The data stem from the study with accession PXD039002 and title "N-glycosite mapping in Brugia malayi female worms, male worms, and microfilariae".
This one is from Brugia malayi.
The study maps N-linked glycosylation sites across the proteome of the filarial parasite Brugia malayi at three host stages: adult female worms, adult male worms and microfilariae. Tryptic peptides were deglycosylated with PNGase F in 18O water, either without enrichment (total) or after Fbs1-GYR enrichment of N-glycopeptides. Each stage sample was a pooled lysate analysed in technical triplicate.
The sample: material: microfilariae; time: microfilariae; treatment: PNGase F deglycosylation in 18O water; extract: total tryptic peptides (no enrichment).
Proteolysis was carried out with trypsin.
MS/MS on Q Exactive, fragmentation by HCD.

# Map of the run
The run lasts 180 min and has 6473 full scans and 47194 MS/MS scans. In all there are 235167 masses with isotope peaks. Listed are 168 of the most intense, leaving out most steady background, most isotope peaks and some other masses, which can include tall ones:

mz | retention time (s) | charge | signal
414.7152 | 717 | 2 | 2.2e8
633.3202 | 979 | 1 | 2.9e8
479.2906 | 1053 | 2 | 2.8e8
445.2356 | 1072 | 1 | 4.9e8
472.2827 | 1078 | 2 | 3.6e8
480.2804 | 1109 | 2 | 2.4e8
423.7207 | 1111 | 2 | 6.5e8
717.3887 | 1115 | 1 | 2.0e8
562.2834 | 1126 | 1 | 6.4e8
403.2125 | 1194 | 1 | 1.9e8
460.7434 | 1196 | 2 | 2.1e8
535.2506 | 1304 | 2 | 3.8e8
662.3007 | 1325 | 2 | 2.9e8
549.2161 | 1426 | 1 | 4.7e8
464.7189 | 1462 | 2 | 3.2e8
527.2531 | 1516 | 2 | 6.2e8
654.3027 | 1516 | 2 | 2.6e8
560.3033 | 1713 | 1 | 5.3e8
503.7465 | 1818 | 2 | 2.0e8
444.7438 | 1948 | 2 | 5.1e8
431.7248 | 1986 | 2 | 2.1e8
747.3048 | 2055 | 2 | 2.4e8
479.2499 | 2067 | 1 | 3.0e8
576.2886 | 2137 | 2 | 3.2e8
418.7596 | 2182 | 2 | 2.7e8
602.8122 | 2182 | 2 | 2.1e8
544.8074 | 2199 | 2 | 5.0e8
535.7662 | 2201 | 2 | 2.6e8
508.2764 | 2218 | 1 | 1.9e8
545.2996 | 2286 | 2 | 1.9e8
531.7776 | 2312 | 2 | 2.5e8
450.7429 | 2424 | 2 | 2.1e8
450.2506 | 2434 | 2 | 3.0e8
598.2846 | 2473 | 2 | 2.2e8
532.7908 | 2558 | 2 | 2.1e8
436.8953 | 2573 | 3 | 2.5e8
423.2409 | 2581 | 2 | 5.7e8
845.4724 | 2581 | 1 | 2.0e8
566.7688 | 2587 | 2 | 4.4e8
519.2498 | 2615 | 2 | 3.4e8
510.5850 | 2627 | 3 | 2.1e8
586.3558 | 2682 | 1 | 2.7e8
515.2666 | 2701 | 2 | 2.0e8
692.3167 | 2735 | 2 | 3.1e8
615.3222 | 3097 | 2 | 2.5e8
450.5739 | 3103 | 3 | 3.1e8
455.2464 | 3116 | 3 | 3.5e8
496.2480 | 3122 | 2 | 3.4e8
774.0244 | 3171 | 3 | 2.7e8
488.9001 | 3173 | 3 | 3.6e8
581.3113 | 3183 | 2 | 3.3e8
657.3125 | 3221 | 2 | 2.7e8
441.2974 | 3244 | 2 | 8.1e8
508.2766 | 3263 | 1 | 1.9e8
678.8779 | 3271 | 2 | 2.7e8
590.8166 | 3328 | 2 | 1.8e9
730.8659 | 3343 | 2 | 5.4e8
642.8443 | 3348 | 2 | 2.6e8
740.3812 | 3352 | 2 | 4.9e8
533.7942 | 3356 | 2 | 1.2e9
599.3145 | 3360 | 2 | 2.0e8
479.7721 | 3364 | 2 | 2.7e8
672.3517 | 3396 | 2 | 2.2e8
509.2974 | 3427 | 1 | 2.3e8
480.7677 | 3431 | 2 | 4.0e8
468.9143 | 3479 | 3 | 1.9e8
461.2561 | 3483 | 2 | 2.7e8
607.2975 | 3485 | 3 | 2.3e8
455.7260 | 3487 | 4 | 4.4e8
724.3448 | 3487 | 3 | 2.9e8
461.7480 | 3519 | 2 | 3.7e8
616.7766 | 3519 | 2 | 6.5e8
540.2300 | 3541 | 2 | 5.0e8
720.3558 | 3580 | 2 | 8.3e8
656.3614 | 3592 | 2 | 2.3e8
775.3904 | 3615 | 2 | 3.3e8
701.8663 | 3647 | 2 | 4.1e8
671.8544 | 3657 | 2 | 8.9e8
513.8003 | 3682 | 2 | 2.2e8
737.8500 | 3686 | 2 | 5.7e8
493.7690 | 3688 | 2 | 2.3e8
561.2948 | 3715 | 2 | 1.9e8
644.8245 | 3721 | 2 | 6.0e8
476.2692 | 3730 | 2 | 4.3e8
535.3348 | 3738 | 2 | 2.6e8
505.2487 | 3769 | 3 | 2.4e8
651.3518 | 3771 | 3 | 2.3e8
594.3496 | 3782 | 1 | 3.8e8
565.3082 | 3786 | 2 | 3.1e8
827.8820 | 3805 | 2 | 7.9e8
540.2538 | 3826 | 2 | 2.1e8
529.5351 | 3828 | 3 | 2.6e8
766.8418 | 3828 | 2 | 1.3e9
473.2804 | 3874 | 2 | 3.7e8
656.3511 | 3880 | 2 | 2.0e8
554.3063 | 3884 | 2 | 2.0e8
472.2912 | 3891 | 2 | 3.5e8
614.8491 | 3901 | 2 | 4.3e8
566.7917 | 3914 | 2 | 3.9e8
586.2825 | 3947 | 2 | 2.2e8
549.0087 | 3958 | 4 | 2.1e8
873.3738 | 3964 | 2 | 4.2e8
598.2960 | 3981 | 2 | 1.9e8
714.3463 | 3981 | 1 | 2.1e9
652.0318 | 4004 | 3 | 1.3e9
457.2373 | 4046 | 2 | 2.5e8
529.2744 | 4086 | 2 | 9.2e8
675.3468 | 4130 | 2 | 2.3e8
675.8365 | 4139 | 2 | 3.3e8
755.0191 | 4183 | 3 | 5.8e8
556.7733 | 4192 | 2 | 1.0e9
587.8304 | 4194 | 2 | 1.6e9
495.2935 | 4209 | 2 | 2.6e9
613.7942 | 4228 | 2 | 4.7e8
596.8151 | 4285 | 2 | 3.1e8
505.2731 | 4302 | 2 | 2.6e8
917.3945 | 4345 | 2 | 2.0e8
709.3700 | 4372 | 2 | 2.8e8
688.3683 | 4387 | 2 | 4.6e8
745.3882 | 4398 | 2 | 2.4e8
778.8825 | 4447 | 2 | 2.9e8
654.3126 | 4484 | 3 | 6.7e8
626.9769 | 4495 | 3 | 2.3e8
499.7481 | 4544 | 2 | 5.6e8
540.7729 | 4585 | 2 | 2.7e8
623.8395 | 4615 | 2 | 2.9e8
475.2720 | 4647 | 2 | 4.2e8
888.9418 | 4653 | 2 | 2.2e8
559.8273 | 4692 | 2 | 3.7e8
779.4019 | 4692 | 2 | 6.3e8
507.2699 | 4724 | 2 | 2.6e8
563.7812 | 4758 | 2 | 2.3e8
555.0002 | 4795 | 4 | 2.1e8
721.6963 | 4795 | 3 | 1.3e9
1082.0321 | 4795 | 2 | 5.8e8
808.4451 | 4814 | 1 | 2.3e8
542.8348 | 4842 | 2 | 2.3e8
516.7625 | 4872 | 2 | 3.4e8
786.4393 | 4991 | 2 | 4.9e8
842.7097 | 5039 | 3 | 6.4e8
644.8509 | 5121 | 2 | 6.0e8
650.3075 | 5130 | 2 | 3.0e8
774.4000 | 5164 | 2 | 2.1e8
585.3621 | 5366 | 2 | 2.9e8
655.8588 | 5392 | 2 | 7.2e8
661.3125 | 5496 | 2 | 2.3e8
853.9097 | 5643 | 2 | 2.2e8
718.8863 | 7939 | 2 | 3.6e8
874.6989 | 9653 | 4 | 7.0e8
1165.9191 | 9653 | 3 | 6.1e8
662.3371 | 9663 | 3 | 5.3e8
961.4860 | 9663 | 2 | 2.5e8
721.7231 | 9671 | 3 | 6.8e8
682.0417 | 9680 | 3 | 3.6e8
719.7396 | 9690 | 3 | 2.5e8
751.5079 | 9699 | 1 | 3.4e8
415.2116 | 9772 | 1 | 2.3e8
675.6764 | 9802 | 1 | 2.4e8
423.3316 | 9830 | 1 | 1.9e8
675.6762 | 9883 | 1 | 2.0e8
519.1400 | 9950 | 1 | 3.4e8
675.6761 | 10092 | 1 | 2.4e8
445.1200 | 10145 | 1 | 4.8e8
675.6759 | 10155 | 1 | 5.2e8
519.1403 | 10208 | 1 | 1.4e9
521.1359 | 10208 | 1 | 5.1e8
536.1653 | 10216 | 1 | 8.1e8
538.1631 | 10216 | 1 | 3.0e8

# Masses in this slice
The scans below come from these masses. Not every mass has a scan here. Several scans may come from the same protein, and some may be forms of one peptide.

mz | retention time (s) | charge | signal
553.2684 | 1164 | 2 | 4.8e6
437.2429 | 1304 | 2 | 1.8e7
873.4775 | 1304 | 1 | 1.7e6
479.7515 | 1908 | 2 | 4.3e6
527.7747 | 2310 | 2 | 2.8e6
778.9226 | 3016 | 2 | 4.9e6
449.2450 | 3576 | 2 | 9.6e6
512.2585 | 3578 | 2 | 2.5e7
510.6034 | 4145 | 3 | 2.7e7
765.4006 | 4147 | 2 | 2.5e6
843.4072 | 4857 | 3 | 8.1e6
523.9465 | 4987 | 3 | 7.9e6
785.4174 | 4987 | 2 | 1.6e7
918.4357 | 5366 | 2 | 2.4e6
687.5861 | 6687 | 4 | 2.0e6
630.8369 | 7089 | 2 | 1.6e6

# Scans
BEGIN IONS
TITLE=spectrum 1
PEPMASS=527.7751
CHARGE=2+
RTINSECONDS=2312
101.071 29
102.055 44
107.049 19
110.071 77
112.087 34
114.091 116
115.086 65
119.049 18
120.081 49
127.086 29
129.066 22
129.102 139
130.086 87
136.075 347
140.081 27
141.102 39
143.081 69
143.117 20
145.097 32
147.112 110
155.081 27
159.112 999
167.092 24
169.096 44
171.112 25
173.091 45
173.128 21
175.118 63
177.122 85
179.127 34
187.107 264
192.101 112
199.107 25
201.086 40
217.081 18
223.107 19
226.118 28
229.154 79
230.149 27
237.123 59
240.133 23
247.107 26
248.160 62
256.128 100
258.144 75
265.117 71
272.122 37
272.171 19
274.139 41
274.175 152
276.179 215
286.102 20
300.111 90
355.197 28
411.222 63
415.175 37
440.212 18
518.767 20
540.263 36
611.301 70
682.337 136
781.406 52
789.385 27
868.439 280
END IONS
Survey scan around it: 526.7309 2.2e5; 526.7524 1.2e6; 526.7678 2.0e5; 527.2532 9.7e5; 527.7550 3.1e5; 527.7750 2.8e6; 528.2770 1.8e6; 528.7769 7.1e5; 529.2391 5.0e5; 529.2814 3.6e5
Proposed peptides:
1. SVSVAAEYTK: 99%
Source protein: Spectrin beta chain (Bma-unc-70, A0A1I9G2K0)
Explained peaks: 159.112 a2 | 136.075 imm Y | 868.439 y8 | 187.107 b2 | 129.102 y1-H2O | 682.337 y6 | 147.112 y1 | 256.128 b3-H2O | 130.086 y1-NH3 | 258.144 int SVA | 265.117 int YT | 611.301 y5 | 143.081 int AA | 115.086 int AA-CO | 411.222 y3 | 248.160 y2 | 237.123 int YT-CO | 781.406 y7 | 173.091 int AE-CO | 169.096 b2-H2O | 102.055 imm E | 274.139 b3 | 201.086 int AE | 272.122 int AAE | 540.263 y4 | 355.197 b4-H2O | 230.149 y2-H2O | 247.107 int YT-H2O | 171.112 int VA | 240.133 int SVA-H2O | 518.767 precursor-H2O 2+ | 143.117 int VA-CO

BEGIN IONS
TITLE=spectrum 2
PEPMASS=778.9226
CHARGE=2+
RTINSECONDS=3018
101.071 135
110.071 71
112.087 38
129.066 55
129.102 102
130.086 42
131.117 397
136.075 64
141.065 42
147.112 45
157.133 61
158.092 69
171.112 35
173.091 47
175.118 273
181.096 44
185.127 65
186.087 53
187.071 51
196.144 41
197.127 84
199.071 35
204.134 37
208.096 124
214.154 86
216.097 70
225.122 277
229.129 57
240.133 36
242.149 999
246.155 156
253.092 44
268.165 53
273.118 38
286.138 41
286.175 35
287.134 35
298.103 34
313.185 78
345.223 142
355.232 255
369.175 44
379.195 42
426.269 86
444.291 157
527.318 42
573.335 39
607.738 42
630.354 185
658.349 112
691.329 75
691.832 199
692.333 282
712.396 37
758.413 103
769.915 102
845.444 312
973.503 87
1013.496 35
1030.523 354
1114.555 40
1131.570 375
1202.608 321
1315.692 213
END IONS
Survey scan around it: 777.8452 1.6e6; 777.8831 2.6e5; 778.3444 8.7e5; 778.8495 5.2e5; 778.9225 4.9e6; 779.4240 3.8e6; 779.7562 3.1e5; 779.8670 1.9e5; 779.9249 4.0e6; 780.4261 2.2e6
Proposed peptides:
1. LQLATGQSQGEVVAR: 99%
Source protein: Spectrin beta chain (Bma-unc-70, A0A1I9G2K0)
Explained peaks: 242.149 b2 | 1131.570 y11 | 1030.523 y10 | 1202.608 y12 | 845.444 y8 | 225.122 b2-NH3 | 175.118 y1 | 355.232 b3 | 1315.692 y13 | 630.354 y6 | 444.291 y4 | 246.155 y2 | 345.223 y3 | 101.071 imm Q | 658.349 y13 2+ | 758.413 y7 | 769.915 precursor-H2O 2+ | 973.503 y9 | 426.269 b4 | 214.154 a2 | 313.185 int QLA | 216.097 int QS | 158.092 y1-NH3 | 185.127 int LA | 157.133 int LA-CO | 229.129 y2-NH3 | 186.087 int GQ | 268.165 int LAT-H2O | 187.071 int GE | 173.091 int AT | 527.318 b5 | 286.138 int GEV | 573.335 y5 | 112.087 imm R-NH3 | 273.118 int GQS | 712.396 b7 | 1013.496 y10-NH3 | 286.175 int LAT | 287.134 int TGQ | 171.112 int VA

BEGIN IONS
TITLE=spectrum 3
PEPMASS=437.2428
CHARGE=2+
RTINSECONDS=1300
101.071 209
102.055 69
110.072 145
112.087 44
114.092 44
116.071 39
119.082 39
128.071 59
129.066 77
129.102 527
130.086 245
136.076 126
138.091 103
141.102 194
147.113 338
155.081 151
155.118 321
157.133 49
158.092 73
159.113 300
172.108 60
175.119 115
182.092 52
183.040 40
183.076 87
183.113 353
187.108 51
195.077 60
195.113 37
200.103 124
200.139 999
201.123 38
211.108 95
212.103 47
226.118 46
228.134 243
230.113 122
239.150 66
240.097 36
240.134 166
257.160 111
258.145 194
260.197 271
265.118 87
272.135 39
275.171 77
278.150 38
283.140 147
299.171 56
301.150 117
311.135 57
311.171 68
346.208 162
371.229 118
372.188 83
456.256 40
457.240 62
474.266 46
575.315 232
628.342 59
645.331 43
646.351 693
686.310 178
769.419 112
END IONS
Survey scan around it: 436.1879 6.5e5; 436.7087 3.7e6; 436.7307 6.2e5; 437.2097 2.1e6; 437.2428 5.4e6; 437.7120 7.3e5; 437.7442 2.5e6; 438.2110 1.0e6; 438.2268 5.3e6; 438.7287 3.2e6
Proposed peptides:
1. NLATQAQK: 99%
Source protein: Spectrin beta chain (Bma-unc-70, A0A1I9G2K0)
Explained peaks: 200.139 a2 | 646.351 y6 | 129.102 y1-H2O | 147.113 y1 | 130.086 y1-NH3 | 228.134 b2 | 575.315 y5 | 101.071 imm Q | 258.145 y2-NH3 | 346.208 y3 | 283.140 int ATQ-H2O | 301.150 int ATQ | 257.160 y2-H2O | 211.108 b2-NH3 | 372.188 int ATQA | 275.171 y2 | 457.240 y4-NH3 | 628.342 y6-H2O | 299.171 b3 | 474.266 y4 | 456.256 y4-H2O

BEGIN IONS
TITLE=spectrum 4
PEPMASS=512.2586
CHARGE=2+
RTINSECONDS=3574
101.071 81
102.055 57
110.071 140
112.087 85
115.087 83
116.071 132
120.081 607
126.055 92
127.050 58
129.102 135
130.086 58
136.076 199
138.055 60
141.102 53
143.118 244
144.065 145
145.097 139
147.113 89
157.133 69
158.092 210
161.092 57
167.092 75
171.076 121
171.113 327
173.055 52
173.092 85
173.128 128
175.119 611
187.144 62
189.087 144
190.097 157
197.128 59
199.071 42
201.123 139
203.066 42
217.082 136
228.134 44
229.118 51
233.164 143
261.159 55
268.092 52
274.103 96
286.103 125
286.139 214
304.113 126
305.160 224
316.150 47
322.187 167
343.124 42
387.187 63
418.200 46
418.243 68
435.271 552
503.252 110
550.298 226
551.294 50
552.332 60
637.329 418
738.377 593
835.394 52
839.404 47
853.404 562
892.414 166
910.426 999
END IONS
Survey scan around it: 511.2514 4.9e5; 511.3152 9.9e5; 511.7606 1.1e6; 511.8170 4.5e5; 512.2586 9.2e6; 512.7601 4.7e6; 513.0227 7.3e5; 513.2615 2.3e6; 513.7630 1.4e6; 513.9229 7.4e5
Proposed peptides:
1. LGDTSDLFR: 99%
Source protein: Spectrin beta chain (Bma-unc-70, A0A1I9G2K0)
Explained peaks: 910.426 y8 | 175.119 y1 | 120.081 imm F | 738.377 y6 | 853.404 y7 | 435.271 y3 | 637.329 y5 | 171.113 b2 | 143.118 a2 | 550.298 y4 | 305.160 y2-NH3 | 286.139 b3 | 158.092 y1-NH3 | 322.187 y2 | 892.414 y8-H2O | 189.087 int TS | 233.164 int LF-CO | 201.123 int DL-CO | 217.082 int DT | 304.113 int DTS | 286.103 int DTS-H2O | 171.076 int TS-H2O | 503.252 precursor-H2O 2+ | 274.103 int GDT | 112.087 imm R-NH3 | 418.243 y3-NH3 | 387.187 b4 | 161.092 int TS-CO | 261.159 int LF | 835.394 y7-H2O | 173.055 int GD | 229.118 int DL | 316.150 int SDL | 418.200 y7-H2O 2+ | 199.071 int DT-H2O | 203.066 int SD

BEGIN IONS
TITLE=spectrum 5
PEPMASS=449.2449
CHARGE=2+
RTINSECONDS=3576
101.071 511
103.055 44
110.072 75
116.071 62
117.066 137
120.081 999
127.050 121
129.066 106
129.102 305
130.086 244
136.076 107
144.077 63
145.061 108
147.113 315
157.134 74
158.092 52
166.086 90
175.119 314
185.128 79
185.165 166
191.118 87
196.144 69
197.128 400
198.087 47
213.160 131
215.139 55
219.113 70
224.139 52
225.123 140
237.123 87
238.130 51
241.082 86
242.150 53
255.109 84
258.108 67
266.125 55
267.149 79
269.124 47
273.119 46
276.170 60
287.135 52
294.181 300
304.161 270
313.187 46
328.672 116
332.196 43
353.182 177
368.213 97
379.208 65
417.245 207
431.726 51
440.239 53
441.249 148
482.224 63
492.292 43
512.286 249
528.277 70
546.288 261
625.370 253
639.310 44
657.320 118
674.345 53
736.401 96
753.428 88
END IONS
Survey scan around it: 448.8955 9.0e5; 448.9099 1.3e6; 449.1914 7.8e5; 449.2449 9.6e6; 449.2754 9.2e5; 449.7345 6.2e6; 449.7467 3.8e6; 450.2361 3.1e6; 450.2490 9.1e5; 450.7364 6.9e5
Proposed peptides:
1. GSQLAFFK: 99%
Source protein: Spectrin beta chain (Bma-unc-70, A0A1I9G2K0)
Explained peaks: 120.081 imm F | 101.071 imm Q | 147.113 y1 | 129.102 y1-H2O | 294.181 y2 | 625.370 y5 | 512.286 y4 | 130.086 y1-NH3 | 441.249 y3 | 117.066 a2 | 127.050 b2-H2O | 145.061 b2 | 736.401 y6-NH3 | 753.428 y6 | 255.109 b3-H2O | 276.170 y2-H2O | 440.239 precursor-H2O 2+ | 313.187 y5 2+ | 273.119 b3 | 332.196 int LAF

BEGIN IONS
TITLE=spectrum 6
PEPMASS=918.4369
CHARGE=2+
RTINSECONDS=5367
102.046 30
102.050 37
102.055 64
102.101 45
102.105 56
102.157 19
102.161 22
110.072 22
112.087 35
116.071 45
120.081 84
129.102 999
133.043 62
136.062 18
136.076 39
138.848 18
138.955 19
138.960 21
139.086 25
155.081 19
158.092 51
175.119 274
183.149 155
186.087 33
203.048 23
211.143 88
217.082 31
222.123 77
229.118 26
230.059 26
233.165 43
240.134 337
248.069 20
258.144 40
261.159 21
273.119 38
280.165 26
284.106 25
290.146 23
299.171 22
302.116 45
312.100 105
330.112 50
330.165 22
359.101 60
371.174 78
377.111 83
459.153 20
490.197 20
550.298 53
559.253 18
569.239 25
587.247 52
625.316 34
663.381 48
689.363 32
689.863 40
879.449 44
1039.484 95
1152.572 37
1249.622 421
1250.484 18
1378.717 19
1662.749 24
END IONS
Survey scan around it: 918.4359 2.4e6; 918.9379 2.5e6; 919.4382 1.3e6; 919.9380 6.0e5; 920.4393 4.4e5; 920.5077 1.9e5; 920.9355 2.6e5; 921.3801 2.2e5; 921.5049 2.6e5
Proposed peptides:
1. C[Pyro-carbamidomethyl]SVEKPLC[Carbamidomethyl]SEIFLDR: 70%
Source protein: Integrin alpha pat-2, putative (Bma-pat-2.1, A0A4E9F991), if the peptide is right
Explained peaks: 1249.622 y10 | 175.119 y1 | 312.100 b3-H2O | 1039.484 y8 | 120.081 imm F | 377.111 int C[Carbamidomethyl]SE | 371.174 int PLC[Carbamidomethyl] | 102.055 imm E | 133.043 imm C(cam) | 359.101 int C[Carbamidomethyl]SE-H2O | 550.298 y4 | 587.247 b5 | 158.092 y1-NH3 | 330.112 b3 | 663.381 y5 | 302.116 a3 | 879.449 y7 | 689.863 y11 2+ M+1 | 273.119 y2-NH3 | 1152.572 y9 | 112.087 imm R-NH3 | 625.316 y10 2+ | 689.363 y11 2+ | 569.239 b5-H2O | 290.146 y2 | 203.048 a2 | 330.165 int SEI | 490.197 int LC[Carbamidomethyl]SE | 459.153 b4 | 559.253 a5

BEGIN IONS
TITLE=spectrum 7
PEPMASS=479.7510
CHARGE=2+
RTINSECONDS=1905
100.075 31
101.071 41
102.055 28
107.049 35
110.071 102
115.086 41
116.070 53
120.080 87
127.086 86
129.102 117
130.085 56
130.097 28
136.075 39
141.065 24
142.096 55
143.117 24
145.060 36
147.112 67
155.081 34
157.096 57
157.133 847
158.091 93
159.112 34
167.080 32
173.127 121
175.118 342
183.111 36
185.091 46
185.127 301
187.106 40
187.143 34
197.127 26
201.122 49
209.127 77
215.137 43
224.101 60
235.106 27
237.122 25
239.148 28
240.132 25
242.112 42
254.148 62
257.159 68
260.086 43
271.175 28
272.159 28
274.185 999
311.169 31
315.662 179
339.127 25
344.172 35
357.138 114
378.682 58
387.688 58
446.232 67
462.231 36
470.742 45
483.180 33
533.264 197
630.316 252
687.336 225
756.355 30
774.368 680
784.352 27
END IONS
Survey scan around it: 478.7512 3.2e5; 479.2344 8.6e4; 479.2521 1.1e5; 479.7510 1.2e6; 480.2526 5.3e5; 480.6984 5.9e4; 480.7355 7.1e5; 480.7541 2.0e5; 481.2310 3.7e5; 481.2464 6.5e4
Proposed peptides:
1. ALSGPSGDVR: 99%
Source protein: Spectrin beta chain (Bma-unc-70, A0A1I9G2K0)
Explained peaks: 274.185 y2 | 157.133 a2 | 774.368 y8 | 175.118 y1 | 185.127 b2 | 630.316 y6 | 687.336 y7 | 533.264 y5 | 315.662 y6 2+ | 173.127 int LS-CO | 357.138 int PSGD | 158.091 y1-NH3 | 127.086 int GP-CO | 257.159 y2-NH3 | 446.232 y4 | 254.148 b3-H2O | 224.101 int SGP-H2O | 378.682 y8-H2O 2+ | 387.688 y8 2+ | 157.096 int PS-CO | 201.122 int LS | 185.091 int PS | 470.742 precursor-H2O 2+ | 260.086 int SGD | 242.112 int SGP | 145.060 int SG | 183.111 int LS-H2O | 344.172 y7 2+ | 155.081 int GP | 167.080 int PS-H2O | 311.169 b4-H2O | 756.355 y8-H2O | 272.159 b3

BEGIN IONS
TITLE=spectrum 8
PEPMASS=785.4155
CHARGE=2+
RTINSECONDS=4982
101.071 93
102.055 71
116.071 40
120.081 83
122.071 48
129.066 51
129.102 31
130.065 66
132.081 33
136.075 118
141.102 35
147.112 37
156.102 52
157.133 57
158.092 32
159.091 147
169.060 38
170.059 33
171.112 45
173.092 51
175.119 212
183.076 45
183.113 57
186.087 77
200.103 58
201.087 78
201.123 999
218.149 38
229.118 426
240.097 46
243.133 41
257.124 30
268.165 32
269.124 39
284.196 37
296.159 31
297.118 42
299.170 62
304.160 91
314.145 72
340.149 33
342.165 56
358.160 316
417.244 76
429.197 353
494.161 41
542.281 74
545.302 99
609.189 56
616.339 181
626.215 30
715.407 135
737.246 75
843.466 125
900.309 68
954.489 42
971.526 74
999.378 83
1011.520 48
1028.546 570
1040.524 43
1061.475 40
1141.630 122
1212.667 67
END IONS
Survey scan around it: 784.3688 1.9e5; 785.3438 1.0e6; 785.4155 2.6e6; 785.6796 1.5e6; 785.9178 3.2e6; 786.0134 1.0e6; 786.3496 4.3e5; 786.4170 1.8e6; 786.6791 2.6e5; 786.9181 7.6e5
Proposed peptides:
1. DIEAIGQQVAQIER: 99%
Source protein: Spectrin beta chain (Bma-unc-70, A0A1I9G2K0)
Explained peaks: 201.123 a2 | 1028.546 y9 | 229.118 b2 | 429.197 b4 | 358.160 b3 | 175.119 y1 | 616.339 y5 | 715.407 y6 | 843.466 y7 | 1141.630 y10 | 545.302 y4 | 101.071 imm Q | 304.160 y2 | 201.087 int EA | 186.087 int GQ | 417.244 y3 | 971.526 y8 | 542.281 b5 | 314.145 int GQQ | 102.055 imm E | 1212.667 y11 | 299.170 int IGQ | 200.103 int AQ | 173.092 int EA-CO | 1011.520 y9-NH3 | 183.076 int EA-H2O | 171.112 int IG | 954.489 b9 | 243.133 int IE | 340.149 b3-H2O | 158.092 y1-NH3 | 257.124 int QQ

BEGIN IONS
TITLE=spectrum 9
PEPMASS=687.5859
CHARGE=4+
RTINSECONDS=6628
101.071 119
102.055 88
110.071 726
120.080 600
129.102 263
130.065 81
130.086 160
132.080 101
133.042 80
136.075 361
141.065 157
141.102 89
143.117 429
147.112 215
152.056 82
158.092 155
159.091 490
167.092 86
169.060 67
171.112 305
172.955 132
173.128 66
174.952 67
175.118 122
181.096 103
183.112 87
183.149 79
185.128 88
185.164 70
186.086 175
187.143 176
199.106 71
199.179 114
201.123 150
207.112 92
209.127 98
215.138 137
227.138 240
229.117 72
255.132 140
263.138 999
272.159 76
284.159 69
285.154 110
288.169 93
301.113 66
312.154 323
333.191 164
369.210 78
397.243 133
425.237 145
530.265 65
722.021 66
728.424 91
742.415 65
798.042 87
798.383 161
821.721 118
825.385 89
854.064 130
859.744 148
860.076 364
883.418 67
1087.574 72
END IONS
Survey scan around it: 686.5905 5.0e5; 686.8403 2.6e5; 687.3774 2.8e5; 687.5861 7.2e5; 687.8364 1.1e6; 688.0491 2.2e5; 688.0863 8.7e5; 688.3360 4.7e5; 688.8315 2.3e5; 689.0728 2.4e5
Proposed peptides:
1. VANANDAC[Carbamidomethyl]DHLIATGHSDAPTVALWK: 90%
Source protein: Spectrin beta chain (Bma-unc-70, A0A1I9G2K0)
Explained peaks: 110.071 imm H | 159.091 imm W | 143.117 a2 | 860.076 y24 3+ M+1 | 171.112 b2 | 129.102 y1-H2O | 147.112 y1 | 333.191 y2 | 798.383 y22 3+ M+1 | 130.086 y1-NH3 | 859.744 y24 3+ | 821.721 y23 3+ | 285.154 b3 | 798.042 y22 3+ | 133.042 imm C(cam) | 369.210 int APTV | 272.159 int TVA | 1087.574 y10 | 883.418 y25 3+ | 301.113 int AND

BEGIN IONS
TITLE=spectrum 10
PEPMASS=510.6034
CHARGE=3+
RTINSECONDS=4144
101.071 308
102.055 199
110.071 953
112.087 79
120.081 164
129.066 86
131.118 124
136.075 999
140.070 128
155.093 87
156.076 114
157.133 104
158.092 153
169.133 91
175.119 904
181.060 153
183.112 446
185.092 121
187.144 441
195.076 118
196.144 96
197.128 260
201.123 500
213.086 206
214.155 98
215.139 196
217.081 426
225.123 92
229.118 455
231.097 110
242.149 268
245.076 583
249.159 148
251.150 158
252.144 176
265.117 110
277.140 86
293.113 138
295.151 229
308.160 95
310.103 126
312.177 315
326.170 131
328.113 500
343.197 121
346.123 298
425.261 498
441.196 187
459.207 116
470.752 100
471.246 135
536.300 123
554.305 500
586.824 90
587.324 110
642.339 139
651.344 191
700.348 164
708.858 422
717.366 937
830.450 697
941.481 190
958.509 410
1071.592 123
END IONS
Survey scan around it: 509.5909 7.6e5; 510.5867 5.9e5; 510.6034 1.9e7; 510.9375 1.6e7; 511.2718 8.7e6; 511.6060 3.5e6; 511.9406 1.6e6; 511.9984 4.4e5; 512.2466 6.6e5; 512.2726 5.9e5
Proposed peptides:
1. LDETLQLYELHR: 99%
Source protein: Spectrin beta chain (Bma-unc-70, A0A1I9G2K0)
Explained peaks: 136.075 imm Y | 110.071 imm H | 717.366 y5 | 175.119 y1 | 830.450 y6 | 245.076 int DE | 201.123 a2 | 328.113 int DET-H2O | 554.305 y4 | 425.261 y3 | 229.118 b2 | 187.144 int TL-CO | 217.081 int DE-CO | 708.858 y11 2+ | 958.509 y7 | 312.177 y2 | 101.071 imm Q | 346.123 int DET | 242.149 int LQ | 197.128 int TL-H2O | 295.151 y2-NH3 | 213.086 int ET-H2O | 102.055 imm E | 215.139 int TL | 651.344 y10 2+ | 941.481 y7-NH3 | 441.196 b4-H2O | 700.348 b6 | 251.150 int LH | 158.092 y1-NH3 | 642.339 y10-H2O 2+ | 293.113 int YE | 471.246 y7-NH3 2+ | 1071.592 y8 | 536.300 y8 2+ | 343.197 int TLQ | 459.207 b4 | 265.117 int YE-CO | 231.097 int ET | 587.324 y9 2+ M+1 | 470.752 y7-H2O 2+ | 214.155 int LQ-CO | 586.824 y9 2+ | 112.087 imm R-NH3

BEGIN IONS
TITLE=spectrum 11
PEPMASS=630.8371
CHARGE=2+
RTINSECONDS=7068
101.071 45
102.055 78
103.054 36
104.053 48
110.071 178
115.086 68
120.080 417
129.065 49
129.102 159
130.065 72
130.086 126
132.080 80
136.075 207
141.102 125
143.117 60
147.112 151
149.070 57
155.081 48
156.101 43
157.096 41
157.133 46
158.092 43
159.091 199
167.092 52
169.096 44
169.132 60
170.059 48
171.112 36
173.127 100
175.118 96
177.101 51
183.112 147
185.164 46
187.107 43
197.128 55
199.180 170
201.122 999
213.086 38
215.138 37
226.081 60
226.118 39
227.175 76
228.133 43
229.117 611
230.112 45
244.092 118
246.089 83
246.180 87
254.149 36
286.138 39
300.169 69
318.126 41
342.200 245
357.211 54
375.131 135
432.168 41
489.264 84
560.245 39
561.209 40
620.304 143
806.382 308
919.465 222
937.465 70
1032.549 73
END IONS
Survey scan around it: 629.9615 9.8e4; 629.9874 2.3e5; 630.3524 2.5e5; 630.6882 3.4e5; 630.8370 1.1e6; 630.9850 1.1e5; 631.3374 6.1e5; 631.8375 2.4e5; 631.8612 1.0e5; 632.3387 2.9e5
Proposed peptides:
1. DLLLWMNEVK: 99%
Source protein: Spectrin beta chain (Bma-unc-70, A0A1I9G2K0)
Explained peaks: 201.122 a2 | 229.117 b2 | 806.382 y6 | 342.200 b3 | 919.465 y7 | 159.091 imm W | 199.180 int LL-CO | 129.102 y1-H2O | 147.112 y1 | 620.304 y5 | 375.131 int MNE | 130.086 y1-NH3 | 244.092 int NE | 246.180 y2 | 489.264 y4 | 246.089 int MN | 102.055 imm E | 227.175 int LL | 1032.549 y8 | 300.169 int LW | 226.081 int NE-H2O | 357.211 y3-H2O | 104.053 imm M | 432.168 int WMN | 318.126 int WM | 561.209 int WMNE

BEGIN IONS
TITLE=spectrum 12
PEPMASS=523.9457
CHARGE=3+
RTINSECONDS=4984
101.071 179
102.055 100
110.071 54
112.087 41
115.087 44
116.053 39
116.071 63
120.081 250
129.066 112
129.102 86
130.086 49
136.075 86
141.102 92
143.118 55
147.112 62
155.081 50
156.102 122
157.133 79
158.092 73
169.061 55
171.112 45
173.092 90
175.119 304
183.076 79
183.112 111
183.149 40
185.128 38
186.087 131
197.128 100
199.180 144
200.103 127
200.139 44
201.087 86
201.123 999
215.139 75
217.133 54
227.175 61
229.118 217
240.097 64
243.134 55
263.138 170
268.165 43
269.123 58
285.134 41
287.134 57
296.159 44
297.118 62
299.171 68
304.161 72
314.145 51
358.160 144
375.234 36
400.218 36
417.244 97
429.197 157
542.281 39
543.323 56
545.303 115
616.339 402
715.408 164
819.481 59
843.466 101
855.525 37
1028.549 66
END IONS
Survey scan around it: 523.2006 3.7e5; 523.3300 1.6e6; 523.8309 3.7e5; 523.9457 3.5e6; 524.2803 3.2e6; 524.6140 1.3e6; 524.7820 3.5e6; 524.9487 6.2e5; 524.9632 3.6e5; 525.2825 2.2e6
The same neutral mass as scan 8, at another charge and at about the same time. Shared peaks include that scan's y1, y2, y3, y4, y5, y6, y7 and y9.
Proposed peptides:
1. DIEAIGQQVAQIER: 99%
Source protein: Spectrin beta chain (Bma-unc-70, A0A1I9G2K0)
Explained peaks: 201.123 a2 | 616.339 y5 | 175.119 y1 | 229.118 b2 | 101.071 imm Q | 715.408 y6 | 429.197 b4 | 358.160 b3 | 186.087 int GQ | 200.103 int AQ | 545.303 y4 | 843.466 y7 | 102.055 imm E | 417.244 y3 | 173.092 int EA-CO | 201.087 int EA | 157.133 int AI-CO | 183.076 int EA-H2O | 215.139 int IE-CO | 158.092 y1-NH3 | 304.161 y2 | 299.171 int IGQ | 1028.549 y9 | 287.134 y2-NH3 | 243.134 int IE | 143.118 int IG-CO | 314.145 int GQQ | 171.112 int IG | 112.087 imm R-NH3 | 542.281 b5 | 185.128 int AI | 400.218 y3-NH3

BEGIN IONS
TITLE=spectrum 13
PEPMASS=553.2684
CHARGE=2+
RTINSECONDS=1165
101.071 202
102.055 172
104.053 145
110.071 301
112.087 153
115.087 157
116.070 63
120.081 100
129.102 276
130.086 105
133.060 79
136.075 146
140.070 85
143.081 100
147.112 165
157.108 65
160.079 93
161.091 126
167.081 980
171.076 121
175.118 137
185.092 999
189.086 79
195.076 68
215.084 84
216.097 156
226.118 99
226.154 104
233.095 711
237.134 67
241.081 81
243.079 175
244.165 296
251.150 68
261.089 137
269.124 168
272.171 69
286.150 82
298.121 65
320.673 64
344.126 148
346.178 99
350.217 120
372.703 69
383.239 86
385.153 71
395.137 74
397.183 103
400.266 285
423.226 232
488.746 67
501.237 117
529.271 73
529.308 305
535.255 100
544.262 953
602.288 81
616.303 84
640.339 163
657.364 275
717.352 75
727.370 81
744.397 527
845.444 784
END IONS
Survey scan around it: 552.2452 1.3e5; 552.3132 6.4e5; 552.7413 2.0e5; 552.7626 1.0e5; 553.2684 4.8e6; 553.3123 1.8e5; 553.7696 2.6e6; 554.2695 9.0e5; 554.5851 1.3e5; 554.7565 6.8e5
Proposed peptides:
1. EMTSQERPK: 99%
Source protein: Spectrin beta chain (Bma-unc-70, A0A1I9G2K0)
Explained peaks: 544.262 precursor-H2O 2+ | 845.444 y7 | 233.095 a2 | 744.397 y6 | 529.308 y4 | 244.165 y2 | 400.266 y3 | 129.102 y1-H2O | 657.364 y5 | 423.226 y7 2+ | 101.071 imm Q | 243.079 b2-H2O | 102.055 a1 | 147.112 y1 | 640.339 y5-NH3 | 216.097 int SQ | 112.087 imm R-NH3 | 344.126 b3-H2O | 104.053 imm M | 261.089 b2 | 161.091 int TS-CO | 171.076 int TS-H2O | 501.237 int SQER | 130.086 y1-NH3 | 226.154 y2-H2O | 383.239 y3-NH3 | 286.150 int ER | 727.370 y6-NH3 | 189.086 int TS | 372.703 y6 2+ | 488.746 y8 2+ | 320.673 y5-NH3 2+

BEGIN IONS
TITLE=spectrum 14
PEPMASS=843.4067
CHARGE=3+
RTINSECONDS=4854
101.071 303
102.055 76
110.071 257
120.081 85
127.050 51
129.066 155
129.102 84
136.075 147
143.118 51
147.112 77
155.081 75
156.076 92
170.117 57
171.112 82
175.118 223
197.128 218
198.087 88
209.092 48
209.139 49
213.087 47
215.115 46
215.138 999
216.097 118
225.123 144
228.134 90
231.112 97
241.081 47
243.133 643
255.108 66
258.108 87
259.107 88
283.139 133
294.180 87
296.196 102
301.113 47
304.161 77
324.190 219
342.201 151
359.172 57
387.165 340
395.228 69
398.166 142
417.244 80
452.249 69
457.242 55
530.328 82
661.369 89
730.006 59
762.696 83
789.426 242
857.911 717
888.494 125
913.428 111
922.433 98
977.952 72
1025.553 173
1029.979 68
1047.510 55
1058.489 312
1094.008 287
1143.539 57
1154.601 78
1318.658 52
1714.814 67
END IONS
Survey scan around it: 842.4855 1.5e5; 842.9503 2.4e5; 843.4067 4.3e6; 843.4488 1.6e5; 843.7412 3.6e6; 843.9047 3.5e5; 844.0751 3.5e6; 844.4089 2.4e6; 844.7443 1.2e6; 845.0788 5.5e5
Proposed peptides:
1. ELVAGSQEPGQDYEHVQMLIER: 99%
Source protein: Spectrin beta chain (Bma-unc-70, A0A1I9G2K0)
Explained peaks: 215.138 a2 | 857.911 y14 2+ | 243.133 b2 | 1058.489 y18 2+ | 101.071 imm Q | 1094.008 y19 2+ | 110.071 imm H | 789.426 y6 | 175.118 y1 | 324.190 b3-H2O | 1025.553 y8 | 129.066 int AG | 342.201 b3 | 136.075 imm Y | 225.123 b2-H2O | 398.166 int PGQD | 283.139 int PGQ | 888.494 y7 | 216.097 int SQ | 913.428 y15-H2O 2+ | 922.433 y15 2+ | 228.134 int VQ | 661.369 y5 | 198.087 int SQ-H2O | 258.108 int QE | 762.696 y20 3+ | 530.328 y4 | 171.112 int VA | 417.244 y3 | 1154.601 y9 | 304.161 y2 | 102.055 a1 | 155.081 int PG | 977.952 y16-NH3 2+ | 452.249 b5-H2O | 395.228 b4-H2O | 1029.979 y17 2+ | 1714.814 y14 | 1143.539 y20 2+ | 359.172 int VQM | 143.118 int VA-CO | 301.113 int GQD

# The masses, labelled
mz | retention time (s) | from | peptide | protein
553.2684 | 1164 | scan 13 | EMTSQERPK | Bma-unc-70
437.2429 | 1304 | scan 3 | NLATQAQK | Bma-unc-70
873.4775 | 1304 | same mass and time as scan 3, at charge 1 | NLATQAQK | Bma-unc-70
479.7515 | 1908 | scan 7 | ALSGPSGDVR | Bma-unc-70
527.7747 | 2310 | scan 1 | SVSVAAEYTK | Bma-unc-70
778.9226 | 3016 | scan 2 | LQLATGQSQGEVVAR | Bma-unc-70
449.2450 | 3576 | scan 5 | GSQLAFFK | Bma-unc-70
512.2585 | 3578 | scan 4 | LGDTSDLFR | Bma-unc-70
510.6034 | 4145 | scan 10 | LDETLQLYELHR | Bma-unc-70
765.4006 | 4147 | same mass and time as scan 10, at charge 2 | LDETLQLYELHR | Bma-unc-70
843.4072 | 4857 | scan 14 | ELVAGSQEPGQDYEHVQMLIER | Bma-unc-70
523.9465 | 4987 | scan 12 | DIEAIGQQVAQIER | Bma-unc-70
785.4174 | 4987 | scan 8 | DIEAIGQQVAQIER | Bma-unc-70
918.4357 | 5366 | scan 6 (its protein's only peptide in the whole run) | C[Pyro-carbamidomethyl]SVEKPLC[Carbamidomethyl]SEIFLDR (uncertain) | Bma-pat-2.1, if the peptide is right (rests on one peptide)
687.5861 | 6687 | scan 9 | VANANDAC[Carbamidomethyl]DHLIATGHSDAPTVALWK | Bma-unc-70
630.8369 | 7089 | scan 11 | DLLLWMNEVK | Bma-unc-70

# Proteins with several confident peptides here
- Scans 1, 2, 3, 4, 5, 7, 8, 9, 10, 11, 12, 13 and 14: 12 peptides of Spectrin beta chain (Bma-unc-70, A0A1I9G2K0). These scans cover residues 1723-1730, 1767-1778, 1791-1812, 1828-1853, 1925-1938, 1980-1988, 1995-2004, 2006-2014, 2172-2181, 2309-2316, 2339-2348 and 2380-2394 of its 2416 residues.